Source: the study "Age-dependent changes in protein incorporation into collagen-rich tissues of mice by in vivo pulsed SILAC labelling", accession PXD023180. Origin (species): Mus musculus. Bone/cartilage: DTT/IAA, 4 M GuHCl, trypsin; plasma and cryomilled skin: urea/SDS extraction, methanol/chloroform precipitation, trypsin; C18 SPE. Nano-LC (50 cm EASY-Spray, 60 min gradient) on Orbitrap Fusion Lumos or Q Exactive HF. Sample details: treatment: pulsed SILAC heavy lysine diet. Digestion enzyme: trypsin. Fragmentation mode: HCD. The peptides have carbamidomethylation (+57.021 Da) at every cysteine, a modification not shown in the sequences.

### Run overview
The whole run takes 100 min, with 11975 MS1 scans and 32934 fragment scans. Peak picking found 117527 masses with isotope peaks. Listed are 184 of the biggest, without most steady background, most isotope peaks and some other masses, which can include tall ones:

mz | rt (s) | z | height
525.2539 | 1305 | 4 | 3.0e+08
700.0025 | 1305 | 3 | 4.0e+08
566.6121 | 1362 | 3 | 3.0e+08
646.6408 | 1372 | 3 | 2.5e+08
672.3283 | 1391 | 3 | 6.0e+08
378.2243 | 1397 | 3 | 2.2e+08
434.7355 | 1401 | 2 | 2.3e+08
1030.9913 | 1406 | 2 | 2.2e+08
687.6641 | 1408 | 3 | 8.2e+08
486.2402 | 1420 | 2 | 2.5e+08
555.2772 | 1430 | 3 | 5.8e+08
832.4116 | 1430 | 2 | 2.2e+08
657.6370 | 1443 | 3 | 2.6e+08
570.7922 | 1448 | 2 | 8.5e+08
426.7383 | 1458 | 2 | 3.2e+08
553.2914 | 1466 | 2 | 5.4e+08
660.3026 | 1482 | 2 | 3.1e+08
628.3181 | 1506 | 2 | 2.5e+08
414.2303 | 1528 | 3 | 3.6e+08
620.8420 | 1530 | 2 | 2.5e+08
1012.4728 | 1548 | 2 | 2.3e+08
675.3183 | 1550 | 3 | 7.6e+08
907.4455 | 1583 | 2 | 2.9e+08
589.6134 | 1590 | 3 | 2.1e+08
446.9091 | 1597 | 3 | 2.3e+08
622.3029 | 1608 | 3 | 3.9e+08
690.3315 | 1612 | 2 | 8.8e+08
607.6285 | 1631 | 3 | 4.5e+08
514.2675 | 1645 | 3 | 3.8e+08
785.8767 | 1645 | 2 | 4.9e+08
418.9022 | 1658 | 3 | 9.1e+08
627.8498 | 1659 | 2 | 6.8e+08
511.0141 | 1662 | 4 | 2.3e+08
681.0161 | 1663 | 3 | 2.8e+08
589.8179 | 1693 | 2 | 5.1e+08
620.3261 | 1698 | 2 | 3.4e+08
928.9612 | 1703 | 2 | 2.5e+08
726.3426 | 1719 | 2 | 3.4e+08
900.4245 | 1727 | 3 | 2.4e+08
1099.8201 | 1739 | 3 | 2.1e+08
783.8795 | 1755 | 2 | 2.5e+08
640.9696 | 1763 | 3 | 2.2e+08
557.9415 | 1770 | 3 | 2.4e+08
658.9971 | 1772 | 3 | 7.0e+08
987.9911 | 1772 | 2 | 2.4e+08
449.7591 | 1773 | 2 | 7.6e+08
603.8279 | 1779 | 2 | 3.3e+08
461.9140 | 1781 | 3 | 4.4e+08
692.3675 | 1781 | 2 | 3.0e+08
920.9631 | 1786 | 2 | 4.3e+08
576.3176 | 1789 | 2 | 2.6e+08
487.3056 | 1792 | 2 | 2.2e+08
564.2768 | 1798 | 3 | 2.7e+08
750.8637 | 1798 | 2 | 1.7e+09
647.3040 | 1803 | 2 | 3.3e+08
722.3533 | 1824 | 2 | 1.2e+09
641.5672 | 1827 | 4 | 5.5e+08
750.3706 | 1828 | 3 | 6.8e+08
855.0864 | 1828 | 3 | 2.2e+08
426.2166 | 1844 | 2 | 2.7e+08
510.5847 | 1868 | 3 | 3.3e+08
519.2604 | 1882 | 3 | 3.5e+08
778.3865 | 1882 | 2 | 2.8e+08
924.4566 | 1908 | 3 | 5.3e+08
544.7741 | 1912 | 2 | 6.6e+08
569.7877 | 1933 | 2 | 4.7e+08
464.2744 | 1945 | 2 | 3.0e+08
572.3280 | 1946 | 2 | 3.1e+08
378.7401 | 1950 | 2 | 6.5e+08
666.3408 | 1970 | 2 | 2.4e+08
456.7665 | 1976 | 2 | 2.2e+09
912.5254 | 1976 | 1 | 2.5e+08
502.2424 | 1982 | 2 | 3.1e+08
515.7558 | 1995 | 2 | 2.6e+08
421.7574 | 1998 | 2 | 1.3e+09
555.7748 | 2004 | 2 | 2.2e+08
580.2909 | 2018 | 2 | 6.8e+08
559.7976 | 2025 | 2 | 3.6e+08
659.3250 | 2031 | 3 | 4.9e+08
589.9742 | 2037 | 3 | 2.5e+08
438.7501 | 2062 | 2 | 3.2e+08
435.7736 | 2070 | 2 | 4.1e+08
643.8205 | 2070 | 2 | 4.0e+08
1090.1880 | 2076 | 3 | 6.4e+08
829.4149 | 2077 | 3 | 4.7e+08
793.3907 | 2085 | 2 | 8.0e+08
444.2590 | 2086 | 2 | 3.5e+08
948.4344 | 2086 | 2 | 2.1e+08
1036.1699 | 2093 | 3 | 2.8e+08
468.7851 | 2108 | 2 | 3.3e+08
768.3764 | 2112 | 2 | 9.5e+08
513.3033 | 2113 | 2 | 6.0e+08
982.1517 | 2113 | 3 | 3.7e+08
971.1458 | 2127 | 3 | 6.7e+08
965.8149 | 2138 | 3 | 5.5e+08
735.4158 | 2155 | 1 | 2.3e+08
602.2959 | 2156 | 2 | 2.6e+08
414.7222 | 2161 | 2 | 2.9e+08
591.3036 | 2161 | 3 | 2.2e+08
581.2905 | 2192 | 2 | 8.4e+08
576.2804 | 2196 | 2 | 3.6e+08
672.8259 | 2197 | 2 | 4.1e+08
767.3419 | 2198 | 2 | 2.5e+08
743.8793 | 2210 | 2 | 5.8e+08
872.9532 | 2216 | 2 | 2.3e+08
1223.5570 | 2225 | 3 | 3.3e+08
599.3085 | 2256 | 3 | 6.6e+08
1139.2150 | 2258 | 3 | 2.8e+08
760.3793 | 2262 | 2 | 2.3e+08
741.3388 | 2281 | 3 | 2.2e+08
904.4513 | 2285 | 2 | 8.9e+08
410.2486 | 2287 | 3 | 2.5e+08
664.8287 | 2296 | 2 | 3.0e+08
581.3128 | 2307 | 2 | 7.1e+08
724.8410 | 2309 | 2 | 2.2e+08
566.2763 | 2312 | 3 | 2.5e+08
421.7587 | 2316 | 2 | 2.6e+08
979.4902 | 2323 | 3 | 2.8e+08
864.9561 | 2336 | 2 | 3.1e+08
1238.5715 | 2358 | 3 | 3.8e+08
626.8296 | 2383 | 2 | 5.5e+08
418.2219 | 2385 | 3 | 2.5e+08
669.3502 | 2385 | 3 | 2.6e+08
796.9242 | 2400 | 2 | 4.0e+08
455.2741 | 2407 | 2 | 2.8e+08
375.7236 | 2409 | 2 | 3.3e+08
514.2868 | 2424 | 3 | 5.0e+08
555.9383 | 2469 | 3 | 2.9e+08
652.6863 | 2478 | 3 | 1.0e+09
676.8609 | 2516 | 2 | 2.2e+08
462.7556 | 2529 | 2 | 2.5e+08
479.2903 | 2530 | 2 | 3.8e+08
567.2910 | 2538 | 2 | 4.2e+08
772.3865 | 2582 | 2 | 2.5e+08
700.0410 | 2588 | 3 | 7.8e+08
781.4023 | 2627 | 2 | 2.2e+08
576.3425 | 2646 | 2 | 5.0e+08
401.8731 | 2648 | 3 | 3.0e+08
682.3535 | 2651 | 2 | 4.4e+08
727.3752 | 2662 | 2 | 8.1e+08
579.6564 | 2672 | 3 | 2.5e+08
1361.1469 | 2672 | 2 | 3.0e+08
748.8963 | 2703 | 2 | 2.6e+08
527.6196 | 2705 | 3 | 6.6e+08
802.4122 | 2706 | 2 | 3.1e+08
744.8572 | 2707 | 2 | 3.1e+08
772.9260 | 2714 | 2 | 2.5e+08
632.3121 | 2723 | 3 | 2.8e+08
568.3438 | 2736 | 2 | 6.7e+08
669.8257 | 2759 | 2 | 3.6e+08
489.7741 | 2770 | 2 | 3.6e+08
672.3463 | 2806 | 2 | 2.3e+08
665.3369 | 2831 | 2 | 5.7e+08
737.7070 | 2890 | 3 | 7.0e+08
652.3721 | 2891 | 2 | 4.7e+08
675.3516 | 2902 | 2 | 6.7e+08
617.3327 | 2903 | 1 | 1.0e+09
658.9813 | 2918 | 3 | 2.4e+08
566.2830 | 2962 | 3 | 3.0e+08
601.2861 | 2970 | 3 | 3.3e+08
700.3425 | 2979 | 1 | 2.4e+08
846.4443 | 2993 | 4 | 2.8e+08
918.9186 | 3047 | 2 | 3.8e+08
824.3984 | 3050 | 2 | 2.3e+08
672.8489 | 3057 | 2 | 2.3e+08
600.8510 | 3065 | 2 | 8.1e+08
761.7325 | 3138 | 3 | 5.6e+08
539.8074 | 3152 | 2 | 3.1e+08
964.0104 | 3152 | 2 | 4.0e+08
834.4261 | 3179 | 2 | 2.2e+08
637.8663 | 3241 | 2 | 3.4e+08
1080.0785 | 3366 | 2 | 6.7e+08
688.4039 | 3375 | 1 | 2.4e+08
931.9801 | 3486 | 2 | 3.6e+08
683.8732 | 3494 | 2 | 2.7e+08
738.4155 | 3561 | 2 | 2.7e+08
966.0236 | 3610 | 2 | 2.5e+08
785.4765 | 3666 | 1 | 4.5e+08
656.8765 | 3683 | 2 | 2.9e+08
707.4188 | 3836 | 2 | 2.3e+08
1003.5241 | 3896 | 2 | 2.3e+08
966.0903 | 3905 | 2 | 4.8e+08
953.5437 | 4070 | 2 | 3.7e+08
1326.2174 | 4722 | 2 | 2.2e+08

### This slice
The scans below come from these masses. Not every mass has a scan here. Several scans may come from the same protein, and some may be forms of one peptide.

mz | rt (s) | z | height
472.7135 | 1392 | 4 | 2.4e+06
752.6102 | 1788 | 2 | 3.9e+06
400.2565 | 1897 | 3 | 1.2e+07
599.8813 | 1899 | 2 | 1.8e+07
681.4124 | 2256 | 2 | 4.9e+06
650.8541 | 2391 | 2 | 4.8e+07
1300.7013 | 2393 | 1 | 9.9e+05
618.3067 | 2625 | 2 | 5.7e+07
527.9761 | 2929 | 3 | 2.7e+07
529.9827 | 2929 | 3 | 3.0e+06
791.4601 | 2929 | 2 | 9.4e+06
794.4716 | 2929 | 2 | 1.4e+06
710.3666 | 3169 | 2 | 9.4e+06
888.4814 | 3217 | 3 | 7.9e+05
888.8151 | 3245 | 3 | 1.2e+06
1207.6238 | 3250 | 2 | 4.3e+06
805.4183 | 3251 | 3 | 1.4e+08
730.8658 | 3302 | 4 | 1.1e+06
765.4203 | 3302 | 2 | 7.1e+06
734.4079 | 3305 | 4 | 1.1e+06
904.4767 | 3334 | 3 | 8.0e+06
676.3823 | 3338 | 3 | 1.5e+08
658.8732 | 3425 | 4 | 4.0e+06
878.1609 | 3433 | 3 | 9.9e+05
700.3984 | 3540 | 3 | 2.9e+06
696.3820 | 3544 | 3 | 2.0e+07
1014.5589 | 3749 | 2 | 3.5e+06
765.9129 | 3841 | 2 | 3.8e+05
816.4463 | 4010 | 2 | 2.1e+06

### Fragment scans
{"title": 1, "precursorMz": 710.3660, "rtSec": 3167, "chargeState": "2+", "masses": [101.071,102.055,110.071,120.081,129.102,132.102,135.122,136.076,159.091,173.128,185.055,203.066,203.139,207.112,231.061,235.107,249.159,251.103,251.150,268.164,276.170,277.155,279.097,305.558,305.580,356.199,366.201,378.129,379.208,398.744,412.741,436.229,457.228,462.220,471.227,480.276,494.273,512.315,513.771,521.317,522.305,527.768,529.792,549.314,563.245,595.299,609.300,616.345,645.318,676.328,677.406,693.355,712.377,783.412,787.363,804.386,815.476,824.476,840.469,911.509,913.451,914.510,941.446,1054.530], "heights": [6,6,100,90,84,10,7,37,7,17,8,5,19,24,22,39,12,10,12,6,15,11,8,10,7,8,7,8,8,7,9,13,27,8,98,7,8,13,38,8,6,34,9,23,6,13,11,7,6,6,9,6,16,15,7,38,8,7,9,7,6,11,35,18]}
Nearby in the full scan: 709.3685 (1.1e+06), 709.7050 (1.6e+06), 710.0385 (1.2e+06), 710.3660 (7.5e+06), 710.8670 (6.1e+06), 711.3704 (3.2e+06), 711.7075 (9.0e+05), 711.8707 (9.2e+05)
Ions assigned: 110.071: H immonium, 471.227: b8^2+, 120.081: F immonium, 235.107: int. YA, 804.386: b7, 136.076: Y immonium, 941.446: b8, 527.768: b9^2+, 207.112: int. YA-CO, 231.061: b2, 203.139: y2, 1054.530: b9, 276.170: int. FK, 436.229: int. GLQH, 251.150: int. HL, 249.159: int. LY-CO, 277.155: int. LY, 609.300: b10^2+, 914.510: y8, 132.102: y1, 379.208: int. LQH, 378.129: b3, 462.220: b8-H2O^2+, 787.363: b7-NH3, 366.201: y3, 616.345: y5, 101.071: Q immonium, 676.328: b6, 913.451: a8, 563.245: b5, 203.066: a2
Sequence: DDFKGLQHLYAL - near certain, 99%
Source protein: Biglycan (Bgn, P28653)

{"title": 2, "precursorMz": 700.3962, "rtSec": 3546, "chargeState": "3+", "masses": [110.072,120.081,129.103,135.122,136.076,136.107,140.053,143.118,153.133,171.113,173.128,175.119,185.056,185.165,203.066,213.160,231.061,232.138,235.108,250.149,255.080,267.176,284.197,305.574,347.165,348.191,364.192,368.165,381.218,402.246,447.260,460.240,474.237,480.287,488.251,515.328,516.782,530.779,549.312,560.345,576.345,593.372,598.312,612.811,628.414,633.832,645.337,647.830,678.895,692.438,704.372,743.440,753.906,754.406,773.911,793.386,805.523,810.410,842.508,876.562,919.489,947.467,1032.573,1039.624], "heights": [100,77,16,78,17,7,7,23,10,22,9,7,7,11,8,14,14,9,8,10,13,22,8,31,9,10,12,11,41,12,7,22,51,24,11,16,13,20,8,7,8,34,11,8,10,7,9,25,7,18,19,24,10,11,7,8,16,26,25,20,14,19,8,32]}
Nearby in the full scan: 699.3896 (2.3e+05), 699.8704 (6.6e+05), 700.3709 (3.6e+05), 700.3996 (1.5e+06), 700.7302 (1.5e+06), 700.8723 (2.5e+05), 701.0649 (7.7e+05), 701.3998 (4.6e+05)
Ions assigned: 110.072: H immonium, 135.122: y1-H2O, 120.081: F immonium, 474.237: b8^2+, 381.218: y3, 593.372: y5, 1039.624: y9, 810.410: b7, 647.830: b11^2+, 480.287: y4, 143.118: int. GL-CO, 267.176: y2, 171.113: int. GL, 876.562: y8, 530.779: b9^2+, 704.372: b12^2+, 947.467: b8, 692.438: y6, 136.076: Y immonium, 805.523: y7, 231.061: b2, 213.160: int. LV, 364.192: y3-NH3, 185.165: int. LV-CO, 754.406: b13^2+ iso1, 753.906: b13^2+, 250.149: y2-NH3, 153.133: y1, 348.191: int. LYA, 793.386: b7-NH3, 576.345: y5-NH3, 203.066: a2, 235.108: int. YA, 284.197: int. ALV, 136.107: y1-NH3, 447.260: int. YALV
Sequence: DDFK[Label:13C(6)]GLQHLYALVLVNNK[Label:13C(6)] - near certain, 99%
Source protein: Biglycan (Bgn, P28653)

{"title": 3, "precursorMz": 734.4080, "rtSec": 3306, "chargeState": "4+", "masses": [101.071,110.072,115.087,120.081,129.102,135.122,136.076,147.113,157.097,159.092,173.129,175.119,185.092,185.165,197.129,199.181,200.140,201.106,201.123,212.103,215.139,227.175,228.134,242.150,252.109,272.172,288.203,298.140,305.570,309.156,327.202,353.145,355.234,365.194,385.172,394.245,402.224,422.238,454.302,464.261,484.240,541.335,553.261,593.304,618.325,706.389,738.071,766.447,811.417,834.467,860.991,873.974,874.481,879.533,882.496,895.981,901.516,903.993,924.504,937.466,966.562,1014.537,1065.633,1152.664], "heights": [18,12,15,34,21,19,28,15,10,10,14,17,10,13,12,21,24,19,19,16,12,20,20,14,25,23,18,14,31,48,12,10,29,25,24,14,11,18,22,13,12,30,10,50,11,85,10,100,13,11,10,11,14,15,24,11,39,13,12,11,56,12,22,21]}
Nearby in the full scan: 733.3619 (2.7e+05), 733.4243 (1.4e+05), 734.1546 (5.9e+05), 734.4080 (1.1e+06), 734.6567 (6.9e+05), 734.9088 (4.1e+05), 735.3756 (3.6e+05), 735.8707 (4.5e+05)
Ions assigned: 706.389: b6, 593.304: b5, 309.156: int. PPN, 252.109: b2, 365.194: b3, 288.203: y2, 422.238: int. IPPN, 175.119: y1, 811.417: y6, 464.261: b4, 110.072: H immonium, 1014.537: b9, 924.504: y7, 402.224: b7^2+
Sequence: NHLVEIPPNLPSSLVELRIHDN[Deamidated]RIR picked at isotope +2 - very likely, 85%
Source protein: Biglycan (Bgn, P28653)

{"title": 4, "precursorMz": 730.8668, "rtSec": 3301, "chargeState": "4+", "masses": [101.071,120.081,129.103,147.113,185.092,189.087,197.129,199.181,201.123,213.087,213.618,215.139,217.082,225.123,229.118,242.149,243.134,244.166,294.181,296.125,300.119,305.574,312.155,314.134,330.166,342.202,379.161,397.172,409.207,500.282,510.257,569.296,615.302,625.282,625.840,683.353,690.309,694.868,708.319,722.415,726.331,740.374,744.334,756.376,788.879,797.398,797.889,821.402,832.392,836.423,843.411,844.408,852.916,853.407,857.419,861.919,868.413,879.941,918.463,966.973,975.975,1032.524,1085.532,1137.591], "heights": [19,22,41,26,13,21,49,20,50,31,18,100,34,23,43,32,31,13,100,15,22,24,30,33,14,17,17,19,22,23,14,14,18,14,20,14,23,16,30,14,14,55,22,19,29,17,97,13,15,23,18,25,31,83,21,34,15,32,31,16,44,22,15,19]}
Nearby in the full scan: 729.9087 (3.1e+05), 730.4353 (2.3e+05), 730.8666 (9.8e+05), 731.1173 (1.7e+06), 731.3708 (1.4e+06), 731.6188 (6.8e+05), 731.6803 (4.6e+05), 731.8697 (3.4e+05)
Ions assigned: 294.181: y2, 215.139: a2, 797.889: y13^2+, 853.407: y14-NH3^2+, 740.374: y12^2+, 201.123: int. IS, 975.975: y16^2+, 229.118: int. LD, 129.103: y1-H2O, 217.082: int. DT, 861.919: y14^2+, 314.134: int. PDT, 242.149: int. LQ, 243.134: b2, 213.087: int. PD, 918.463: y15^2+, 852.916: y14-H2O^2+, 312.155: b3-H2O, 788.879: y13-H2O^2+, 147.113: y1, 225.123: b2-H2O, 300.119: int. SPD, 409.207: y3, 1032.524: y17^2+, 120.081: F immonium, 744.334: b7, 857.419: b8, 189.087: int. DT-CO, 625.840: y10^2+, 101.071: Q immonium, 1137.591: y9, 342.202: int. LLD, 966.973: y16-H2O^2+, 296.125: int. PDT-H2O, 1085.532: b10, 683.353: y11^2+, 625.282: b6-H2O, 330.166: b3, 569.296: y9^2+, 726.331: b7-H2O, 185.092: int. SP
Sequence: EISPDTTLLDLQN[Deamidated]NDISELRKDDFK - very likely, 90% or EISPDTTLLDLQ[Deamidated]NNDISELRKDDFK - long shot, 5%
Source protein: Biglycan (Bgn, P28653)

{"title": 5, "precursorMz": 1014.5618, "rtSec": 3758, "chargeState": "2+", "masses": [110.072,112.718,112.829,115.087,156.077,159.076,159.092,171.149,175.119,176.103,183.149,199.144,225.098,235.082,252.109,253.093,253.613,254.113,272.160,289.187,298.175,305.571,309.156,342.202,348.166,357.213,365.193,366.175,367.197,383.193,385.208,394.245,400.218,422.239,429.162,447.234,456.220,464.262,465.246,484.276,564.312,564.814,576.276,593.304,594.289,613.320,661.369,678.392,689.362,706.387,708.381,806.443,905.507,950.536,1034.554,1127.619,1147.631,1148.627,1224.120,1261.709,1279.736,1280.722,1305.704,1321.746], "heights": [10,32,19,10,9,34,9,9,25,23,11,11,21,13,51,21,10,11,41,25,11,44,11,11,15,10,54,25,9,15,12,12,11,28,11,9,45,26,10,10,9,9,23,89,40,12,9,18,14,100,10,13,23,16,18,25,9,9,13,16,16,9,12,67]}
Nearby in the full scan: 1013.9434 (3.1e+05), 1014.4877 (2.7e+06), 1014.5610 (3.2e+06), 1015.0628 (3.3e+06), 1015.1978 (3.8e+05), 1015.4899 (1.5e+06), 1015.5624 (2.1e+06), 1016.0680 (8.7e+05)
Ions assigned: 706.387: b6, 593.304: b5, 365.193: b3, 252.109: b2, 272.160: y2-NH3, 159.076: y1-NH3, 422.239: int. IPPN, 464.262: b4, 1127.619: b10, 289.187: y2, 176.103: y1, 576.276: b5-NH3, 678.392: a6, 348.166: b3-NH3, 689.362: b6-NH3, 235.082: b2-NH3, 385.208: int. LPSS, 613.320: int. PSSLVE, 1305.704: y12-NH3, 309.156: int. PPN, 400.218: y3-H2O, 298.175: int. LPS, 342.202: int. LVE, 110.072: H immonium, 484.276: int. PSSLV, 564.814: y10^2+, 447.234: b4-NH3, 564.312: b10^2+
Sequence: NHLVEIPPNLPSSLVELR[Deamidated] - very likely, 85%
Source protein: Biglycan (Bgn, P28653)

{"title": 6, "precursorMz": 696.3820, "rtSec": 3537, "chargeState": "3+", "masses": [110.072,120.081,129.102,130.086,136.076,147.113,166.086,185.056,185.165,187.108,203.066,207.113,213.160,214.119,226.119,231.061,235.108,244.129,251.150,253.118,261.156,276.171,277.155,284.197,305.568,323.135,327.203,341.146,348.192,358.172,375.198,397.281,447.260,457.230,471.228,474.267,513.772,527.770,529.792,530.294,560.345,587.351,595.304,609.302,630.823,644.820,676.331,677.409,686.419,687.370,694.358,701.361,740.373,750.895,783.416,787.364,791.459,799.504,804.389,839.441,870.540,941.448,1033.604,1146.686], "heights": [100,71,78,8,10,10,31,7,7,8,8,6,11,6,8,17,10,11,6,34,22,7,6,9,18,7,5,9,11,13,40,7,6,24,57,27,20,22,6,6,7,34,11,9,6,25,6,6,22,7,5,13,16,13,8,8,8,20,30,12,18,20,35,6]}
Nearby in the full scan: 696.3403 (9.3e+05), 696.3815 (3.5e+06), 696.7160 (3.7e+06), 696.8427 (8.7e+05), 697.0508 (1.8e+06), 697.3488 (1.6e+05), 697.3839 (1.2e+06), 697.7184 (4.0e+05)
Compared with scan 1, this peptide measures about 667.41 Da heavier. Recurring here: that scan's b2, b6, b7, b8, b8^2+, b9^2+ and b10^2+. Shifted by that mass: scan 1's y1 to 799.504 (y7 here), y2 to 870.540 (y8 here), y3 to 1033.604 (y9 here).
Ions assigned: 110.072: H immonium, 129.102: y1-H2O, 120.081: F immonium, 471.228: b8^2+, 375.198: y3, 1033.604: y9, 587.351: y5, 804.389: b7, 474.267: y4, 644.820: b11^2+, 686.419: y6, 527.770: b9^2+, 261.156: y2, 941.448: b8, 799.504: y7, 870.540: y8, 231.061: b2, 750.895: b13^2+, 358.172: y3-NH3, 701.361: b12^2+, 213.160: int. LV, 244.129: y2-NH3, 348.192: int. LYA, 136.076: Y immonium, 235.108: int. YA, 147.113: y1, 284.197: int. ALV, 609.302: b10^2+, 791.459: y14^2+, 787.364: b7-NH3, 130.086: y1-NH3, 203.066: a2, 185.165: int. LV-CO, 276.171: int. FK, 397.281: int. ALVL, 1146.686: y10, 447.260: int. YALV, 251.150: int. HL, 214.119: int. VN, 277.155: int. LY, 207.113: int. YA-CO, 676.331: b6, 327.203: int. LVN
Sequence: DDFKGLQHLYALVLVNNK - near certain, 99%
Source protein: Biglycan (Bgn, P28653)

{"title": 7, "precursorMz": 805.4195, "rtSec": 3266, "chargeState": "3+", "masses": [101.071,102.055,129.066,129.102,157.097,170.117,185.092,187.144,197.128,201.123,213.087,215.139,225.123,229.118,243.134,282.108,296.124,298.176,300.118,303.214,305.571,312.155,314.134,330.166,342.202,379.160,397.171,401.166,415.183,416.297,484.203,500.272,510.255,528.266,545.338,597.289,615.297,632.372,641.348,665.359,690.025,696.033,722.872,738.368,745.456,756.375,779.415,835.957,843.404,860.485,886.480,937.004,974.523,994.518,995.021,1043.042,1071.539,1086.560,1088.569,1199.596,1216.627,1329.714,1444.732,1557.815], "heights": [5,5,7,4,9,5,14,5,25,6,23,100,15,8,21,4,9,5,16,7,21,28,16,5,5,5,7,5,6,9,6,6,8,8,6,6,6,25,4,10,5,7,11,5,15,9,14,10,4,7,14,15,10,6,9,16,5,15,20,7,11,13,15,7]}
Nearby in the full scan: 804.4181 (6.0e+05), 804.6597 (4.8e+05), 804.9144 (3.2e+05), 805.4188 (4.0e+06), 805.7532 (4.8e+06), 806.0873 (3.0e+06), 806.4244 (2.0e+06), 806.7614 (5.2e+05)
Against scan 4, the neutral mass is about 506.20 Da lighter. Shared peaks include that scan's b2 and b3. Shifted by that mass, divided by the ion's charge: that scan's y15^2+ to 665.359 (y11^2+ here), y16^2+ to 722.872 (y12^2+ here), y17^2+ to 779.415 (y13^2+ here).
Ions assigned: 215.139: a2, 312.155: b3-H2O, 632.372: y5, 213.087: int. PD, 243.134: b2, 1088.569: y9, 314.134: int. PDT, 1043.042: y18^2+, 300.118: int. SPD, 225.123: b2-H2O, 1444.732: y12, 745.456: y6, 1086.560: y19^2+, 937.004: y16^2+, 185.092: int. SP, 886.480: y15^2+, 779.415: y13^2+, 1329.714: y11, 722.872: y12^2+, 1216.627: y10, 835.957: y14^2+, 665.359: y11^2+, 974.523: y8, 157.097: int. SP-CO, 296.124: int. PDT-H2O, 995.021: y17^2+ iso1, 416.297: y3, 229.118: int. LD, 528.266: int. PDTTL, 860.485: y7, 303.214: y2, 1199.596: y10-NH3, 1557.815: y13, 994.518: y17^2+, 545.338: y4, 201.123: int. IS, 415.183: int. PDTT, 298.176: int. ISP, 1071.539: y9-NH3, 101.071: Q immonium, 401.166: int. SPDT, 330.166: b3, 342.202: int. LLD, 102.055: a1, 641.348: int. PDTTLL, 282.108: int. SPD-H2O, 129.102: y1-H2O
Sequence: EISPDTTLLDLQNNDISELRK - near certain, 99%
Source protein: Biglycan (Bgn, P28653)

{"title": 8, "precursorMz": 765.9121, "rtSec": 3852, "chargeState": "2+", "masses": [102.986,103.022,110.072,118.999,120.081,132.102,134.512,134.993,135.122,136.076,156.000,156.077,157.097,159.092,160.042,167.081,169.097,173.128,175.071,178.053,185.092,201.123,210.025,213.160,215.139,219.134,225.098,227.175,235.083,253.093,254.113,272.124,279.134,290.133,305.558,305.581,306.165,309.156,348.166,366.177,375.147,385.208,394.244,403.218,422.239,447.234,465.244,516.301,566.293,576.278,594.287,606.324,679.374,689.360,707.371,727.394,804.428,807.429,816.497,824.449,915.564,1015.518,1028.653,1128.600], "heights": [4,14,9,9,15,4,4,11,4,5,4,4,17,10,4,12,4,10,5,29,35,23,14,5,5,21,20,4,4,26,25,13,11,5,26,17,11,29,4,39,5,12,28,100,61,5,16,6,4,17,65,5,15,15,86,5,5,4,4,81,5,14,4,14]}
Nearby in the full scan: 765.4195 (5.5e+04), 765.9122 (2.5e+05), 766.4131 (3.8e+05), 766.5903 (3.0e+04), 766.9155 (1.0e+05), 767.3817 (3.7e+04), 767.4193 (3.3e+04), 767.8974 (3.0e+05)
Ions assigned: 403.218: y4, 707.371: b6, 824.449: y8, 594.287: b5, 422.239: int. IPPN, 366.177: b3, 185.092: int. PS, 309.156: int. PPN, 253.093: b2, 254.113: int. PSS-H2O, 201.123: y2-H2O, 219.134: y2, 225.098: a2, 157.097: int. PS-CO, 576.278: b5-H2O, 465.244: b4, 679.374: a6, 689.360: b6-H2O, 1015.518: b9, 1128.600: b10, 272.124: int. PSS, 167.081: int. PS-H2O, 385.208: y4-H2O, 306.165: y3, 110.072: H immonium, 516.301: y5, 213.160: int. LV, 606.324: int. PPNLPS, 804.428: b7, 175.071: int. SS, 727.394: y7, 447.234: b4-H2O, 132.102: y1, 348.166: b3-H2O, 235.083: b2-H2O, 807.429: y8-NH3, 566.293: a5
Sequence: DHLVEIPPNLPSSL - near certain, 99%
Source protein: Biglycan (Bgn, P28653) (or a close relative)

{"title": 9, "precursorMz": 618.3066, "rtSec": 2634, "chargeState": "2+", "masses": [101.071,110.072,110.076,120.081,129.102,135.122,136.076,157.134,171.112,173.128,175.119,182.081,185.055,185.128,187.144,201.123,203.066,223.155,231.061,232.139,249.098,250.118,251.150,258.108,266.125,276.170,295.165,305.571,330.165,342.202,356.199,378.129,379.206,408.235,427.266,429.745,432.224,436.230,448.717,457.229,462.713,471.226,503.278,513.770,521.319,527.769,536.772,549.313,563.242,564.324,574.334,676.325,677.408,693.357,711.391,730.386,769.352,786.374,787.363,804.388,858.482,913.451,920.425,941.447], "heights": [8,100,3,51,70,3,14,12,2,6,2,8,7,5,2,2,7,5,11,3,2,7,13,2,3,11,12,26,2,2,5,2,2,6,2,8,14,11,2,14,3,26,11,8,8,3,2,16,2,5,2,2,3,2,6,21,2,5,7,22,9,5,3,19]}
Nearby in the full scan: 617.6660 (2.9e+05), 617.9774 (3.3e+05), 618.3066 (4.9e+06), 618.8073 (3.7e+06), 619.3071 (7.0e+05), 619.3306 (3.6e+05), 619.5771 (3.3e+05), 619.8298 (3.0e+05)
Relative to scan 1, this peptide measures about 184.12 Da lighter. The peaks in common include that scan's b2, b3, b5, b6, b7, b8, b8^2+ and b9^2+. Moved by the same mass: that scan's y3 to 182.081 (y1 here), y5 to 432.224 (y3 here), y8 to 730.386 (y6 here).
Ions assigned: 110.072: H immonium, 120.081: F immonium, 471.226: b8^2+, 804.388: b7, 730.386: y6, 941.447: b8, 136.076: Y immonium, 432.224: y3, 251.150: int. HL, 295.165: y2, 503.278: y8^2+, 231.061: b2, 276.170: int. FK, 436.230: int. GLQH, 858.482: y7, 429.745: y7^2+, 182.081: y1, 101.071: Q immonium, 787.363: b7-NH3, 203.066: a2, 786.374: b7-H2O, 223.155: int. HL-CO, 913.451: a8, 462.713: b8-NH3^2+, 266.125: int. QH, 527.769: b9^2+, 171.112: int. GL, 378.129: b3, 676.325: b6, 427.266: int. KGLQ, 563.242: b5, 379.206: int. LQH
Sequence: DDFKGLQHLY - near certain, 99%
Source protein: Biglycan (Bgn, P28653)

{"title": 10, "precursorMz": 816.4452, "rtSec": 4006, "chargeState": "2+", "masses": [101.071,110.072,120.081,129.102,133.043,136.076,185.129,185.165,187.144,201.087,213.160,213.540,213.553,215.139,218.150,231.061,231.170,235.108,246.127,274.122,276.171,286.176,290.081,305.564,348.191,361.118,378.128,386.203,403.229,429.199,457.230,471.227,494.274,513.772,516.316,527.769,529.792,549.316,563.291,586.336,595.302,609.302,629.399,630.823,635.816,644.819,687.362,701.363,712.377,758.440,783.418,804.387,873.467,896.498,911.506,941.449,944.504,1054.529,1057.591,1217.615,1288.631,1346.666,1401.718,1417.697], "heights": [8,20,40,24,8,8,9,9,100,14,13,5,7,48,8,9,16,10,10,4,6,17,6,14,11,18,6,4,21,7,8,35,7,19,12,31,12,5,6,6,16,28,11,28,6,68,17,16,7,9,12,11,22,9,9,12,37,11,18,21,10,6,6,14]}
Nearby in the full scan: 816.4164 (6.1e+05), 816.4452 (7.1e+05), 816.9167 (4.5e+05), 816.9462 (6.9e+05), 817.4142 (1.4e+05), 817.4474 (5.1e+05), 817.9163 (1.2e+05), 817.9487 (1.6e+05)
Against scan 1, this peptide measures about 212.16 Da heavier. Shared peaks include that scan's b2, b3, b7, b8, b8^2+, b9, b9^2+ and b10^2+.
Ions assigned: 644.819: b11^2+, 120.081: F immonium, 471.227: b8^2+, 527.769: b9^2+, 609.302: b10^2+, 110.072: H immonium, 231.170: y2, 701.363: b12^2+, 213.160: y2-H2O, 941.449: b8, 1054.529: b9, 804.387: b7, 348.191: int. LYA, 1288.631: b11, 231.061: b2, 136.076: Y immonium, 101.071: Q immonium, 635.816: b11-H2O^2+, 378.128: b3, 1401.718: b12
Sequence: DDFKGLQHLYALVL - near certain, 99%
Source protein: Biglycan (Bgn, P28653)

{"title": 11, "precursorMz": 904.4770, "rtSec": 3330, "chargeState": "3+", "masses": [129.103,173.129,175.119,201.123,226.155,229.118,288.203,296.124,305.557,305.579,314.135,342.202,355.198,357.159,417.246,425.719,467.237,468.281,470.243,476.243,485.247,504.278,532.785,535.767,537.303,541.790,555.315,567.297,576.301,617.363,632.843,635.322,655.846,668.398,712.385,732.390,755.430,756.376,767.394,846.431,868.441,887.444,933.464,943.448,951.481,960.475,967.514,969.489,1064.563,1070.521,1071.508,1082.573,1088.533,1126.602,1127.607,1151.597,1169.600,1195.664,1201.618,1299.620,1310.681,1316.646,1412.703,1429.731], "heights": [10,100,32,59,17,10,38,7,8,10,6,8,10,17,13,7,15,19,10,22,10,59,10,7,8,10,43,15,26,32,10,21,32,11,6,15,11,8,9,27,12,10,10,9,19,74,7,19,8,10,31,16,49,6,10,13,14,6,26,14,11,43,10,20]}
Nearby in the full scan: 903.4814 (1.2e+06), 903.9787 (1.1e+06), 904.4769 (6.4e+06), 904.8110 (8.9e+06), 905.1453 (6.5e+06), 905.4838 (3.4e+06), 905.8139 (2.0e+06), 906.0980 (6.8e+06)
Ions assigned: 173.129: a2, 960.475: y8, 201.123: b2, 504.278: y4, 1088.533: y9, 555.315: b5, 1316.646: y11, 288.203: y2, 617.363: y5, 175.119: y1, 1071.508: y9-NH3, 846.431: y7, 1201.618: y10, 576.301: b11-H2O^2+, 1429.731: y12, 468.281: int. PKEI, 226.155: int. PK, 732.390: y6, 1169.600: b11, 1299.620: y11-NH3, 1151.597: b11-H2O, 417.246: y3, 668.398: b6, 755.430: b7, 229.118: int. LD, 355.198: int. PKE, 1412.703: y12-NH3, 632.843: b12-H2O^2+, 1070.521: y9-H2O, 943.448: y8-NH3, 342.202: int. LLD, 537.303: b5-H2O, 296.124: int. PDT-H2O, 967.514: b9, 535.767: y9-H2O^2+, 314.135: int. PDT
Sequence: TVPKEISPDTTLLDLQNNDISELR - near certain, 99%
Source protein: Biglycan (Bgn, P28653)

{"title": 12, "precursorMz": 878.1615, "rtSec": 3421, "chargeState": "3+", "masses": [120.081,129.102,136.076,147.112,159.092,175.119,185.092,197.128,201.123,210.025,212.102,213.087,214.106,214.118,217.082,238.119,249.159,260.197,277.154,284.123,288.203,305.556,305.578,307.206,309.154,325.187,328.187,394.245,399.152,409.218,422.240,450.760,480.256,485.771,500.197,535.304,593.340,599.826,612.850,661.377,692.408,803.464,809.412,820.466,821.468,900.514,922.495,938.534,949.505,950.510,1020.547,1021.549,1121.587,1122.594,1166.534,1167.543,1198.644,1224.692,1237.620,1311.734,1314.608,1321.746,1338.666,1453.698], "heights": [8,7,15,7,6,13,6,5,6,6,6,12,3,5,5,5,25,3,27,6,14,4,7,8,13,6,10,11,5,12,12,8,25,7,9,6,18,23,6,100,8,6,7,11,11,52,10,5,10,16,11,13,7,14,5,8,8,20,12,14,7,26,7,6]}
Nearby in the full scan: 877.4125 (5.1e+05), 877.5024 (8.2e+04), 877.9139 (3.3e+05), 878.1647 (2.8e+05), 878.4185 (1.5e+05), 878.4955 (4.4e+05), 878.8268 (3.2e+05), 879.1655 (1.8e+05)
Ions assigned: 661.377: y12^2+, 900.514: y8, 277.154: b2, 1321.746: y12, 249.159: a2, 599.826: b10^2+, 1224.692: y11, 950.510: b17-NH3^2+, 136.076: Y immonium, 288.203: y2, 1311.734: b11, 175.119: y1, 309.154: int. PPN, 422.240: int. IPPN, 450.760: y8^2+, 1198.644: b10, 485.771: b8^2+, 612.850: y11^2+, 325.187: int. PNL, 535.304: b9^2+, 201.123: int. IS, 185.092: int. PS, 212.102: int. PN, 803.464: y7
Sequence: LYISKDHLVEIPPNLPSSLVELR - very likely, 90%
Source protein: Biglycan (Bgn, P28653) (or a close relative)
Likely interfering peptide: ETADTDTAEQVIASFR (2+, m/z 877.42): 409.218: y3, 480.256: y4, 593.340: y5, 692.408: y6, 820.466: y7, 949.505: y8, 1020.547: y9, 1121.587: y10

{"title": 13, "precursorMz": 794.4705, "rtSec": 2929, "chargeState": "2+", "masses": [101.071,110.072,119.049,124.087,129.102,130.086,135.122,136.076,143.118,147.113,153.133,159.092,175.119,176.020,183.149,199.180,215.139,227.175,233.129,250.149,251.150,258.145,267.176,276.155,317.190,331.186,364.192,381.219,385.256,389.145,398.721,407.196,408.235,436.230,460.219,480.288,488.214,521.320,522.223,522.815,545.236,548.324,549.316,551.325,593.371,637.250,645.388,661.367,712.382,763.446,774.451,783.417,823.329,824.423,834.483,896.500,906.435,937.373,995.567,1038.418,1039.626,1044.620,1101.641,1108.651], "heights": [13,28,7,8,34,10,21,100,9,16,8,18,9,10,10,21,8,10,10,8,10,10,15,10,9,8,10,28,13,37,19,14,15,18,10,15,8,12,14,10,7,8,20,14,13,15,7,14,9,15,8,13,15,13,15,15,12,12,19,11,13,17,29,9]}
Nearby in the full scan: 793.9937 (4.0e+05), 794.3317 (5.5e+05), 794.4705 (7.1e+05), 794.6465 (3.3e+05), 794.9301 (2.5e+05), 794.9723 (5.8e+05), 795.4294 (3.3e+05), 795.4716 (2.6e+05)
Against scan 2, the neutral mass is about 511.24 Da lighter. Recurring here: scan 2's y1, y2, y3, y4, y5 and y9. Moved by the same mass: scan 2's b8 to 436.230 (b4 here).
Ions assigned: 136.076: Y immonium, 110.072: H immonium, 381.219: y3, 135.122: y1-H2O, 549.316: b5, 995.567: b9, 436.230: b4, 267.176: y2, 896.500: b8, 408.235: a4, 480.288: y4, 1039.626: y9, 593.371: y5, 783.417: b7, 101.071: Q immonium, 521.320: a5, 364.192: y3-NH3, 143.118: a2, 1108.651: b10, 712.382: b6, 153.133: y1, 250.149: y2-NH3, 645.388: y11^2+
Sequence: GLQHLYALVLVNNK[Label:13C(6)] - near certain, 99%
Source protein: Biglycan (Bgn, P28653)

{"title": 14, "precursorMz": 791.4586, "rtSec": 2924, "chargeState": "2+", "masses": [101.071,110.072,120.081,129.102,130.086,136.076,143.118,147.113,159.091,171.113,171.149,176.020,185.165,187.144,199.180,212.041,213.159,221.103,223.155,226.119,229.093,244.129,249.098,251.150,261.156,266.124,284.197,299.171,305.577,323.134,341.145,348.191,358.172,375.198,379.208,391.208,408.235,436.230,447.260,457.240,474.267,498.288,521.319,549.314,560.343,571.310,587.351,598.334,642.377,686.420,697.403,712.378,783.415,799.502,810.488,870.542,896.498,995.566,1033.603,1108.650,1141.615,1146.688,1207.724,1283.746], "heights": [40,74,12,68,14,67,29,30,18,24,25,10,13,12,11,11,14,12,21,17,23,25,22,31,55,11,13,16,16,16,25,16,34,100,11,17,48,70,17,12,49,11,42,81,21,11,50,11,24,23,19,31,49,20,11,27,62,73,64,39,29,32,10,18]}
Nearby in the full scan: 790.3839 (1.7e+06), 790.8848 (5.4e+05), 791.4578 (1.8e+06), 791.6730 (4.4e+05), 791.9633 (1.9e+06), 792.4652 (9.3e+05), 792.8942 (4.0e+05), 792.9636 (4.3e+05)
Relative to scan 13, the neutral mass is about 6.02 Da lighter. The peaks in common include that scan's b4, b5, b6, b7, b8, b9 and b10. Shifted by that mass: that scan's y1 to 147.113, y2 to 261.156, y3 to 375.198, y4 to 474.267, y5 to 587.351.
Ions assigned: 375.198: y3, 549.314: b5, 110.072: H immonium, 995.566: b9, 436.230: b4, 129.102: y1-H2O, 136.076: Y immonium, 1033.603: y9, 896.498: b8, 261.156: y2, 587.351: y5, 474.267: y4, 783.415: b7, 408.235: a4, 521.319: a5, 101.071: Q immonium, 1108.650: b10, 358.172: y3-NH3, 1146.688: y10, 251.150: int. HL, 712.378: b6, 147.113: y1, 143.118: a2, 870.542: y8, 244.129: y2-NH3, 642.377: y11^2+, 171.113: b2, 686.420: y6, 229.093: int. NN, 223.155: int. HL-CO, 799.502: y7, 1283.746: y11, 447.260: int. YALV, 348.191: int. LYA, 299.171: b3, 130.086: y1-NH3, 213.159: int. LV, 185.165: int. LV-CO, 284.197: int. ALV, 457.240: y4-NH3, 379.208: int. LQH, 498.288: b9^2+, 266.124: int. QH, 1207.724: b11
Sequence: GLQHLYALVLVNNK - near certain, 99%
Source protein: Biglycan (Bgn, P28653)

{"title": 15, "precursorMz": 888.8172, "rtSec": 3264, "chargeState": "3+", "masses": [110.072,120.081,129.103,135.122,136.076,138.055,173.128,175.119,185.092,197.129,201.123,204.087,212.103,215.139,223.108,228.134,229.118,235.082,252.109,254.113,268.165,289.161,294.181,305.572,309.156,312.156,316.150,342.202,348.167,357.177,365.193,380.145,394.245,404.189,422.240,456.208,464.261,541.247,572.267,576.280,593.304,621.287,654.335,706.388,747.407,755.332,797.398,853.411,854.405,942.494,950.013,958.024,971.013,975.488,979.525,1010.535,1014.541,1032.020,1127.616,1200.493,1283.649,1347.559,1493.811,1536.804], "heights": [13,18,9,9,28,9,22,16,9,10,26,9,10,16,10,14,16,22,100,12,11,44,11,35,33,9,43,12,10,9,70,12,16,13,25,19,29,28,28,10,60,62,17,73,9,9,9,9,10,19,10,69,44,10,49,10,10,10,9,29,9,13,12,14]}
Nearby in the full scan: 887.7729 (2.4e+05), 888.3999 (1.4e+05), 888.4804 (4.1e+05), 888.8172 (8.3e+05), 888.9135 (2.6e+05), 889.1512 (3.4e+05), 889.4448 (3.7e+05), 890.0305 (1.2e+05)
Ions assigned: 252.109: b2, 706.388: b6, 365.193: b3, 593.304: b5, 979.525: y17^2+, 289.161: y2, 971.013: y17-NH3^2+, 464.261: b4, 541.247: y4, 201.123: int. SL, 235.082: b2-NH3, 173.128: int. SL-CO, 654.335: y5, 229.118: int. VE, 175.119: y1, 404.189: y3, 110.072: H immonium, 342.202: int. LVE, 576.280: b5-NH3, 348.167: b3-NH3, 185.092: int. PS
Sequence: NHLVEIPPN[Deamidated]LPSSLVELRIHDNR picked at isotope +1 - toss-up, 55% or NHLVEIPPNLPSSLVELRIHDNR picked at isotope +2 - long shot, 35%
Source protein: Biglycan (Bgn, P28653)

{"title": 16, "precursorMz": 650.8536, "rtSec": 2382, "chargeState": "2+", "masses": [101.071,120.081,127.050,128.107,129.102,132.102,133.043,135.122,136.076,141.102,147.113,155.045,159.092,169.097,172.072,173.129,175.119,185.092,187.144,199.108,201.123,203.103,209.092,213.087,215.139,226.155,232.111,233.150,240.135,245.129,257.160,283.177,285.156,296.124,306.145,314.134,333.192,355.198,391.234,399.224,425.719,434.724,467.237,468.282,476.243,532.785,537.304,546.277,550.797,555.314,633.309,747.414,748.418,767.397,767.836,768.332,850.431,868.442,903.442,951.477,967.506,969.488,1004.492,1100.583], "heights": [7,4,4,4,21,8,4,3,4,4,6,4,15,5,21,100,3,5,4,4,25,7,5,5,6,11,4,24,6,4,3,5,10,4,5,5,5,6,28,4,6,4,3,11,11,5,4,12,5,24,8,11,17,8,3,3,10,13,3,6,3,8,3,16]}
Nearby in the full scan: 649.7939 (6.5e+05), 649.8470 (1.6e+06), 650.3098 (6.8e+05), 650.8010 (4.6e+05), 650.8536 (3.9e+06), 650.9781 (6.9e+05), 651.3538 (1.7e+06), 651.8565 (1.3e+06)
Relative to scan 11, the neutral mass is about 1410.72 Da lighter. Shared peaks include that scan's b2, b5 and b9.
Ions assigned: 173.129: a2, 201.123: b2, 233.150: y2, 555.314: b5, 1100.583: y10, 546.277: y5, 468.282: int. PKEI, 132.102: y1, 633.309: y6, 215.139: y2-H2O, 355.198: int. PKE, 550.797: y10^2+, 314.134: int. PDT, 296.124: int. PDT-H2O, 537.304: b5-H2O, 967.506: b9
Sequence: TVPKEISPDTTL - near certain, 99%
Source protein: Biglycan (Bgn, P28653)

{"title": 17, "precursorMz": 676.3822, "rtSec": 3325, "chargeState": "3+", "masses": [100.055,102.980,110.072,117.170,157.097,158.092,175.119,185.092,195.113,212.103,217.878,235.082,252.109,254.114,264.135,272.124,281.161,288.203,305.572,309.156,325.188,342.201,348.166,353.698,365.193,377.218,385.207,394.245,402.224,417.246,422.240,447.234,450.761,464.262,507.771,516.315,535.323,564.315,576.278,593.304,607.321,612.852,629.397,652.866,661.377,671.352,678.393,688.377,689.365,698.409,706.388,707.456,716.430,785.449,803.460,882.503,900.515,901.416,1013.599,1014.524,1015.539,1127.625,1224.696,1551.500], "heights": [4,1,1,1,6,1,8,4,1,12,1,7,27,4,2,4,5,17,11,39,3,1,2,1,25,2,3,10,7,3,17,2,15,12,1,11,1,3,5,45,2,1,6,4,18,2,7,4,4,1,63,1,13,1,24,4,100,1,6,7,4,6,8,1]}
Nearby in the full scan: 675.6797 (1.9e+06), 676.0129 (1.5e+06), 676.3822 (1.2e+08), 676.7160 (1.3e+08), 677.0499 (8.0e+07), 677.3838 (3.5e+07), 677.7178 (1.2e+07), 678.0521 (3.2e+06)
Relative to scan 5, this peptide measures about 0.98 Da lighter. Recurring here: scan 5's b2, b3, b4, b5, b6, b10 and b10^2+. Shifted by that mass: scan 5's y1 to 175.119, y2 to 288.203.
Ions assigned: 900.515: y8, 706.388: b6, 593.304: b5, 309.156: int. PPN, 252.109: b2, 365.193: b3, 803.460: y7, 661.377: y12^2+, 422.240: int. IPPN, 288.203: y2, 450.761: y8^2+, 716.430: y6, 212.103: int. PN, 464.262: b4, 516.315: y4, 175.119: y1, 235.082: b2-NH3, 678.393: a6, 402.224: b7^2+, 1013.599: y9, 629.397: y5, 1127.625: b10, 157.097: int. PS-CO, 576.278: b5-NH3, 185.092: int. PS, 652.866: y12-NH3^2+, 254.114: int. PSS-H2O, 272.124: int. PSS, 688.377: b6-H2O, 882.503: y8-H2O, 689.365: b6-NH3, 325.188: int. PNL, 385.207: int. LPSS, 417.246: y3, 564.315: b10^2+, 348.166: b3-NH3, 447.234: b4-NH3, 507.771: b9^2+, 342.201: int. LVE, 195.113: int. PP, 110.072: H immonium, 158.092: y1-NH3, 785.449: y7-H2O, 353.698: b6^2+
Sequence: NHLVEIPPNLPSSLVELR - near certain, 99%
Source protein: Biglycan (Bgn, P28653)

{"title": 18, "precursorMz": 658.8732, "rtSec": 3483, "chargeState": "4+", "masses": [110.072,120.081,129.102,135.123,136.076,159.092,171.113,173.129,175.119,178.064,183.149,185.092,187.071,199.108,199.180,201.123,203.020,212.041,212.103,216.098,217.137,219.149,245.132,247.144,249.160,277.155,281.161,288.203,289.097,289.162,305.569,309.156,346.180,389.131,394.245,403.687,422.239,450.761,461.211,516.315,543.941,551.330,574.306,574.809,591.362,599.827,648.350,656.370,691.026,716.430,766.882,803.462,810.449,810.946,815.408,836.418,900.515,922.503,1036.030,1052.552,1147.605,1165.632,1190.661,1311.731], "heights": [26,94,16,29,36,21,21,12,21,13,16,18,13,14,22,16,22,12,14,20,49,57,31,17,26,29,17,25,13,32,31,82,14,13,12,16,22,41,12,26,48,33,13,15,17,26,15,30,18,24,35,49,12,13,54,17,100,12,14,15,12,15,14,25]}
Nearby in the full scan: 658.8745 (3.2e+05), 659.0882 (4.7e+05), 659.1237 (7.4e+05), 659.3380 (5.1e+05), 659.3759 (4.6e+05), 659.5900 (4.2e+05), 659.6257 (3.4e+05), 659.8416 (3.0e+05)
The same neutral mass as scan 12, in a different charge state. The peaks in common include scan 12's b2, b10^2+, b11, y1, y2, y7, y8 and y8^2+.
Ions assigned: 900.515: y8, 309.156: int. PPN, 803.462: y7, 450.761: y8^2+, 136.076: Y immonium, 656.370: b11^2+, 277.155: b2, 599.827: b10^2+, 249.160: a2, 516.315: y4, 110.072: H immonium, 288.203: y2, 1311.731: b11, 716.430: y6, 422.239: int. IPPN, 175.119: y1, 810.946: b14^2+ iso1, 810.449: b14^2+
Sequence: LYISKDHLVEIPPNLPSSLVELR - very likely, 90%
Source protein: Biglycan (Bgn, P28653) (or a close relative)

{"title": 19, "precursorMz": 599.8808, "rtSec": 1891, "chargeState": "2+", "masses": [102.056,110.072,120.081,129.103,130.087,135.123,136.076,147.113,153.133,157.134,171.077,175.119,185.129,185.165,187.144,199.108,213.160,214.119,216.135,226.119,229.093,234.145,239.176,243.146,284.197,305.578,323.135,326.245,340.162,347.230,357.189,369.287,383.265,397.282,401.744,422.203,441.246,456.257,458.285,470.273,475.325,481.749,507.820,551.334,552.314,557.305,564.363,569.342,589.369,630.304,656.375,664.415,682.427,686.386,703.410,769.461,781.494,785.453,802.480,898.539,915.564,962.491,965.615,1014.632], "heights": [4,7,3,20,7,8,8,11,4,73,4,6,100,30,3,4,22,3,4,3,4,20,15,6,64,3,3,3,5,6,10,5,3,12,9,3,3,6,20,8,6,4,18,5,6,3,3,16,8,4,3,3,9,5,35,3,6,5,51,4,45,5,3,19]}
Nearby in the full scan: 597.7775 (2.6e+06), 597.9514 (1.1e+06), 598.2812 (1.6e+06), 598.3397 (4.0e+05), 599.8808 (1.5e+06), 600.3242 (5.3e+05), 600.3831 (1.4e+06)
Ions assigned: 185.129: b2, 157.134: a2, 284.197: b3, 802.480: y7, 915.564: y8, 703.410: y6, 185.165: int. LV-CO, 213.160: int. LV, 129.103: y1-H2O, 234.145: y2, 458.285: y8^2+, 1014.632: y9, 507.820: y9^2+, 397.282: b4, 147.113: y1, 357.189: int. NNK, 401.744: y7^2+, 470.273: int. NNKI, 589.369: y5, 130.087: y1-NH3, 456.257: int. VNNK, 243.146: int. NK, 475.325: y4, 347.230: y3, 785.453: y7-NH3, 686.386: y6-NH3, 369.287: a4, 216.135: y2-H2O, 229.093: int. NN, 898.539: y8-NH3, 214.119: int. VN, 564.363: y10^2+, 441.246: int. LVNN, 965.615: b9, 326.245: int. LVL
Sequence: ALVLVNNKISK - near certain, 99%
Source protein: Biglycan (Bgn, P28653)

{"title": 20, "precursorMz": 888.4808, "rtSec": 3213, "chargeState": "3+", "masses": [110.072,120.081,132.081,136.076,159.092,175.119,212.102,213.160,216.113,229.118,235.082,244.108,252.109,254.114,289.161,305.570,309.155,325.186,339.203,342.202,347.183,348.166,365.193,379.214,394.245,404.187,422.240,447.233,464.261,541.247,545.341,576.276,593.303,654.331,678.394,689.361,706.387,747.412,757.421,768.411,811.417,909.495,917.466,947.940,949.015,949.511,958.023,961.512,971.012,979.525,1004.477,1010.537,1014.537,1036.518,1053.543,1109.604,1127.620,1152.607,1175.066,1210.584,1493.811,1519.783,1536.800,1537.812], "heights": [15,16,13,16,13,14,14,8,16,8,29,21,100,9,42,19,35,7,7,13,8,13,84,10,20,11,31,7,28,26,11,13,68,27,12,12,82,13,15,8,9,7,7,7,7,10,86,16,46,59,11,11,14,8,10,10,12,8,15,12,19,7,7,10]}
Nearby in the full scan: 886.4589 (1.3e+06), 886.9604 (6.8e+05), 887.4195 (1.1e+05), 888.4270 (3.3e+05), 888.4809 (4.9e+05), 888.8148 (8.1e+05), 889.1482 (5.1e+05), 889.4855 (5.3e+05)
Relative to scan 5, the neutral mass is about 635.31 Da heavier. The peaks in common include that scan's b2, b3, b4, b5, b6 and b10. Shifted by that mass: scan 5's y1 to 811.417 (y6 here).
Ions assigned: 252.109: b2, 365.193: b3, 706.387: b6, 593.303: b5, 979.525: y17^2+, 971.012: y17-NH3^2+, 289.161: y2, 309.155: int. PPN, 422.240: int. IPPN, 235.082: b2-NH3, 464.261: b4, 654.331: y5, 541.247: y4, 1493.811: b14-H2O, 110.072: H immonium, 175.119: y1, 212.102: int. PN, 1014.537: b9, 747.412: b14-H2O^2+, 576.276: b5-NH3, 348.166: b3-NH3, 342.202: int. LVE, 689.361: b6-NH3, 1127.620: b10, 678.394: a6, 404.187: y3, 1053.543: y8, 1109.604: b10-H2O, 1537.812: y13 iso1, 811.417: y6, 347.183: b3-H2O, 1152.607: y9, 1036.518: y8-NH3, 213.160: int. LV, 229.118: int. VE, 1536.800: y13, 447.233: b4-NH3, 325.186: int. PNL, 1519.783: y13-NH3
Sequence: NHLVEIPPNLPSSLVELR[Deamidated]IHDNR - very likely, 90%
Source protein: Biglycan (Bgn, P28653)

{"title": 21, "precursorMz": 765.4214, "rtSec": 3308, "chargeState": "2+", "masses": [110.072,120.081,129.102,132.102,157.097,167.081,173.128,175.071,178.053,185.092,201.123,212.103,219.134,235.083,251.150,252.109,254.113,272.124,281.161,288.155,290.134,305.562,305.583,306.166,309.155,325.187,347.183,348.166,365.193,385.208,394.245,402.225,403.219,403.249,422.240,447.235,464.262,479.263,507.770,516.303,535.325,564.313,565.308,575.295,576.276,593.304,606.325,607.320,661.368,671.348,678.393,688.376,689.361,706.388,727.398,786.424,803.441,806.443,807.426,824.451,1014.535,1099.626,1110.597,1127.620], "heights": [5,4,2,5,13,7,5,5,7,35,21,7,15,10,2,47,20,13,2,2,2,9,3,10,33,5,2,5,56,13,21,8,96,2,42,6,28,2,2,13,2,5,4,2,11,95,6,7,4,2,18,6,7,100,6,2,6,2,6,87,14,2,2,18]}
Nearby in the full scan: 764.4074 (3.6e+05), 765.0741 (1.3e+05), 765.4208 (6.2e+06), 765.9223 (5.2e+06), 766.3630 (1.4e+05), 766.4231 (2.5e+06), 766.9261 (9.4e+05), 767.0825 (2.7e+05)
Relative to scan 17, the neutral mass is about 497.30 Da lighter. Recurring here: scan 17's b3, b4, b5, b6, b7^2+, b9^2+, b10 and b10^2+. Shifted by that mass: that scan's y5 to 132.102 (y1 here), y6 to 219.134 (y2 here), y7 to 306.166 (y3 here), y8 to 403.219 (y4 here), y9 to 516.303 (y5 here).
Ions assigned: 706.388: b6, 403.219: y4, 593.304: b5, 824.451: y8, 365.193: b3, 252.109: b2, 422.240: int. IPPN, 185.092: int. PS, 309.155: int. PPN, 464.262: b4, 201.123: y2-H2O, 254.113: int. PSS-H2O, 1127.620: b10, 678.393: a6, 219.134: y2, 1014.535: b9, 516.303: y5, 157.097: int. PS-CO, 385.208: y4-H2O, 272.124: int. PSS, 576.276: b5-NH3, 306.166: y3, 235.083: b2-NH3, 402.225: b7^2+, 689.361: b6-NH3, 167.081: int. PS-H2O, 212.103: int. PN, 803.441: b7, 727.398: y7, 688.376: b6-H2O, 447.235: b4-NH3, 807.426: y8-NH3, 606.325: int. PPNLPS, 348.166: b3-NH3, 110.072: H immonium, 564.313: b10^2+, 325.187: int. PNL, 132.102: y1, 175.071: int. SS, 565.308: a5, 251.150: int. HL, 1099.626: a10, 806.443: y8-H2O, 288.155: y3-H2O, 347.183: b3-H2O, 479.263: int. HLVE, 575.295: b5-H2O, 507.770: b9^2+, 1110.597: b10-NH3
Sequence: NHLVEIPPNLPSSL - near certain, 99%
Source protein: Biglycan (Bgn, P28653)

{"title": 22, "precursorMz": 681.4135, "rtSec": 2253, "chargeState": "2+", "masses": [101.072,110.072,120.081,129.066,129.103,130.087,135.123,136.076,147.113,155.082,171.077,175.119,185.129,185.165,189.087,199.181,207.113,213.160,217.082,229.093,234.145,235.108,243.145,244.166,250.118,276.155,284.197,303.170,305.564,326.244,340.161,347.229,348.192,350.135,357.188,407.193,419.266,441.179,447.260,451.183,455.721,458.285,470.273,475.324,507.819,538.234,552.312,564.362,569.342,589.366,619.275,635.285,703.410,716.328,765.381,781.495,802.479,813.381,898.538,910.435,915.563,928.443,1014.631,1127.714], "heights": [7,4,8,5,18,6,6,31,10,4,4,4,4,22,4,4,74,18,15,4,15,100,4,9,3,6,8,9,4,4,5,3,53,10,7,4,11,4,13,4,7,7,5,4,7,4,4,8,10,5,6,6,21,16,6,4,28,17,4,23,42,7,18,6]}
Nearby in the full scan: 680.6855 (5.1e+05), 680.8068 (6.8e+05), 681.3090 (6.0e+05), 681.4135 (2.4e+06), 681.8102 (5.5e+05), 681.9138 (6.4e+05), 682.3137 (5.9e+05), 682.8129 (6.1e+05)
Compared with scan 19, this peptide measures about 163.07 Da heavier. Recurring here: that scan's y5, y6, y7, y8, y8^2+, y9, y9^2+ and y10^2+. Shifted by that mass: scan 19's b2 to 348.192 (b3 here), b3 to 447.260 (b4 here).
Ions assigned: 235.108: b2, 207.113: a2, 348.192: b3, 915.563: y8, 136.076: Y immonium, 802.479: y7, 185.165: int. LV-CO, 703.410: y6, 129.103: y1-H2O, 213.160: int. LV, 1014.631: y9, 234.145: y2, 447.260: b4, 419.266: a4, 147.113: y1, 564.362: y10^2+, 284.197: int. ALV, 458.285: y8^2+, 357.188: int. NNK, 507.819: y9^2+, 130.087: y1-NH3, 1127.714: y10, 589.366: y5, 470.273: int. NNKI, 475.324: y4, 326.244: int. LVL, 243.145: int. NK, 898.538: y8-NH3, 185.129: int. AL, 229.093: int. NN, 347.229: y3
Sequence: YALVLVNNKISK - near certain, 99%
Source protein: Biglycan (Bgn, P28653)

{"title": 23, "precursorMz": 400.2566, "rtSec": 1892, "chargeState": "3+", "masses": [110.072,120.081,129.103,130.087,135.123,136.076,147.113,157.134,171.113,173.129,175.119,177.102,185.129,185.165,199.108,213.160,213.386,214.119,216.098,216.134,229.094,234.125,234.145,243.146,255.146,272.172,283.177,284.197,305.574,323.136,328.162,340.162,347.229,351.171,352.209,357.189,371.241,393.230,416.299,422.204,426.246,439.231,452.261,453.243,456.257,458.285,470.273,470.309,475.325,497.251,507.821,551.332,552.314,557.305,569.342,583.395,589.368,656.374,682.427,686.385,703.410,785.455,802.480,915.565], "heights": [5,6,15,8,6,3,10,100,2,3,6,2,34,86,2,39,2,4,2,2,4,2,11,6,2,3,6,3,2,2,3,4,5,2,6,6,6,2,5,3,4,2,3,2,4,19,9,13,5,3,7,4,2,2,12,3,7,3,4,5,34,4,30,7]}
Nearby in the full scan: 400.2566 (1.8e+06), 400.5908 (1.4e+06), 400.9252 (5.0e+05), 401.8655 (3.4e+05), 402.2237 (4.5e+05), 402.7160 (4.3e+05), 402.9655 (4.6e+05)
The same neutral mass as scan 19, at another charge and at about the same time. Recurring here: that scan's y3, y4, y5, y6, y7, y8, y8^2+ and y9^2+.
Ions assigned: 157.134: a2, 185.165: int. LV-CO, 213.160: int. LV, 185.129: b2, 703.410: y6, 802.480: y7, 458.285: y8^2+, 129.103: y1-H2O, 234.145: y2, 147.113: y1, 470.273: int. NNKI, 130.087: y1-NH3, 589.368: y5, 507.821: y9^2+, 915.565: y8, 357.189: int. NNK, 243.146: int. NK, 352.209: y6^2+, 686.385: y6-NH3, 347.229: y3, 475.325: y4, 214.119: int. VN, 456.257: int. VNNK, 785.455: y7-NH3, 229.094: int. NN, 284.197: b3, 328.162: int. VNN, 216.134: y2-H2O, 393.230: y7-NH3^2+
Sequence: ALVLVNNKISK - near certain, 99%
Source protein: Biglycan (Bgn, P28653)

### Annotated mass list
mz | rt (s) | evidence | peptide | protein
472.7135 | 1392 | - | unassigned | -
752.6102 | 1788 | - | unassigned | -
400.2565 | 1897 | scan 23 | ALVLVNNKISK | Bgn
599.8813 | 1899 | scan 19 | ALVLVNNKISK | Bgn
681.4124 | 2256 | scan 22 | YALVLVNNKISK | Bgn
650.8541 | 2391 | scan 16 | TVPKEISPDTTL | Bgn
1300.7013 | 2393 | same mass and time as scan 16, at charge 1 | TVPKEISPDTTL | Bgn
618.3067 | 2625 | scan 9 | DDFKGLQHLY | Bgn
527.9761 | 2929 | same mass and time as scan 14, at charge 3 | GLQHLYALVLVNNK | Bgn
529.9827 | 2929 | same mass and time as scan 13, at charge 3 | GLQHLYALVLVNNK[Label:13C(6)] | Bgn
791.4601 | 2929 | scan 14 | GLQHLYALVLVNNK | Bgn
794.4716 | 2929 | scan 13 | GLQHLYALVLVNNK[Label:13C(6)] | Bgn
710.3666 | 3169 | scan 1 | DDFKGLQHLYAL | Bgn
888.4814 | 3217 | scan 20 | NHLVEIPPNLPSSLVELR[Deamidated]IHDNR | Bgn
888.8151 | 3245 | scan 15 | NHLVEIPPN[Deamidated]LPSSLVELRIHDNR picked at isotope +1 (uncertain) | Bgn
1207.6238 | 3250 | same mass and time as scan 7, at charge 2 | EISPDTTLLDLQNNDISELRK | Bgn
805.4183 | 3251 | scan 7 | EISPDTTLLDLQNNDISELRK | Bgn
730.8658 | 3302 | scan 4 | EISPDTTLLDLQN[Deamidated]NDISELRKDDFK (site uncertain) | Bgn
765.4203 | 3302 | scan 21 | NHLVEIPPNLPSSL | Bgn
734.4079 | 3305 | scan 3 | NHLVEIPPNLPSSLVELRIHDN[Deamidated]RIR picked at isotope +2 | Bgn
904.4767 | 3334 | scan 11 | TVPKEISPDTTLLDLQNNDISELR | Bgn
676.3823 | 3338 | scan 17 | NHLVEIPPNLPSSLVELR | Bgn
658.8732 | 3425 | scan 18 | LYISKDHLVEIPPNLPSSLVELR | Bgn (or a close relative)
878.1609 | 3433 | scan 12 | LYISKDHLVEIPPNLPSSLVELR | Bgn (or a close relative)
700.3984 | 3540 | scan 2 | DDFK[Label:13C(6)]GLQHLYALVLVNNK[Label:13C(6)] | Bgn
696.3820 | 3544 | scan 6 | DDFKGLQHLYALVLVNNK | Bgn
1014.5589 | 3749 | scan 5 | NHLVEIPPNLPSSLVELR[Deamidated] | Bgn
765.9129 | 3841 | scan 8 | DHLVEIPPNLPSSL | Bgn (or a close relative)
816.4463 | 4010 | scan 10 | DDFKGLQHLYALVL | Bgn

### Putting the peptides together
- Scans 1, 2, 3, 4, 5, 6, 7, 8, 9, 10, 11, 12, 13, 14, 15, 16, 17, 18, 19, 20, 21, 22 and 23: 17 peptides of Biglycan (Bgn, P28653). These scans cover residues 84-129 and 144-173 of its 369 residues. 2 of the peptides could also come from a close relative.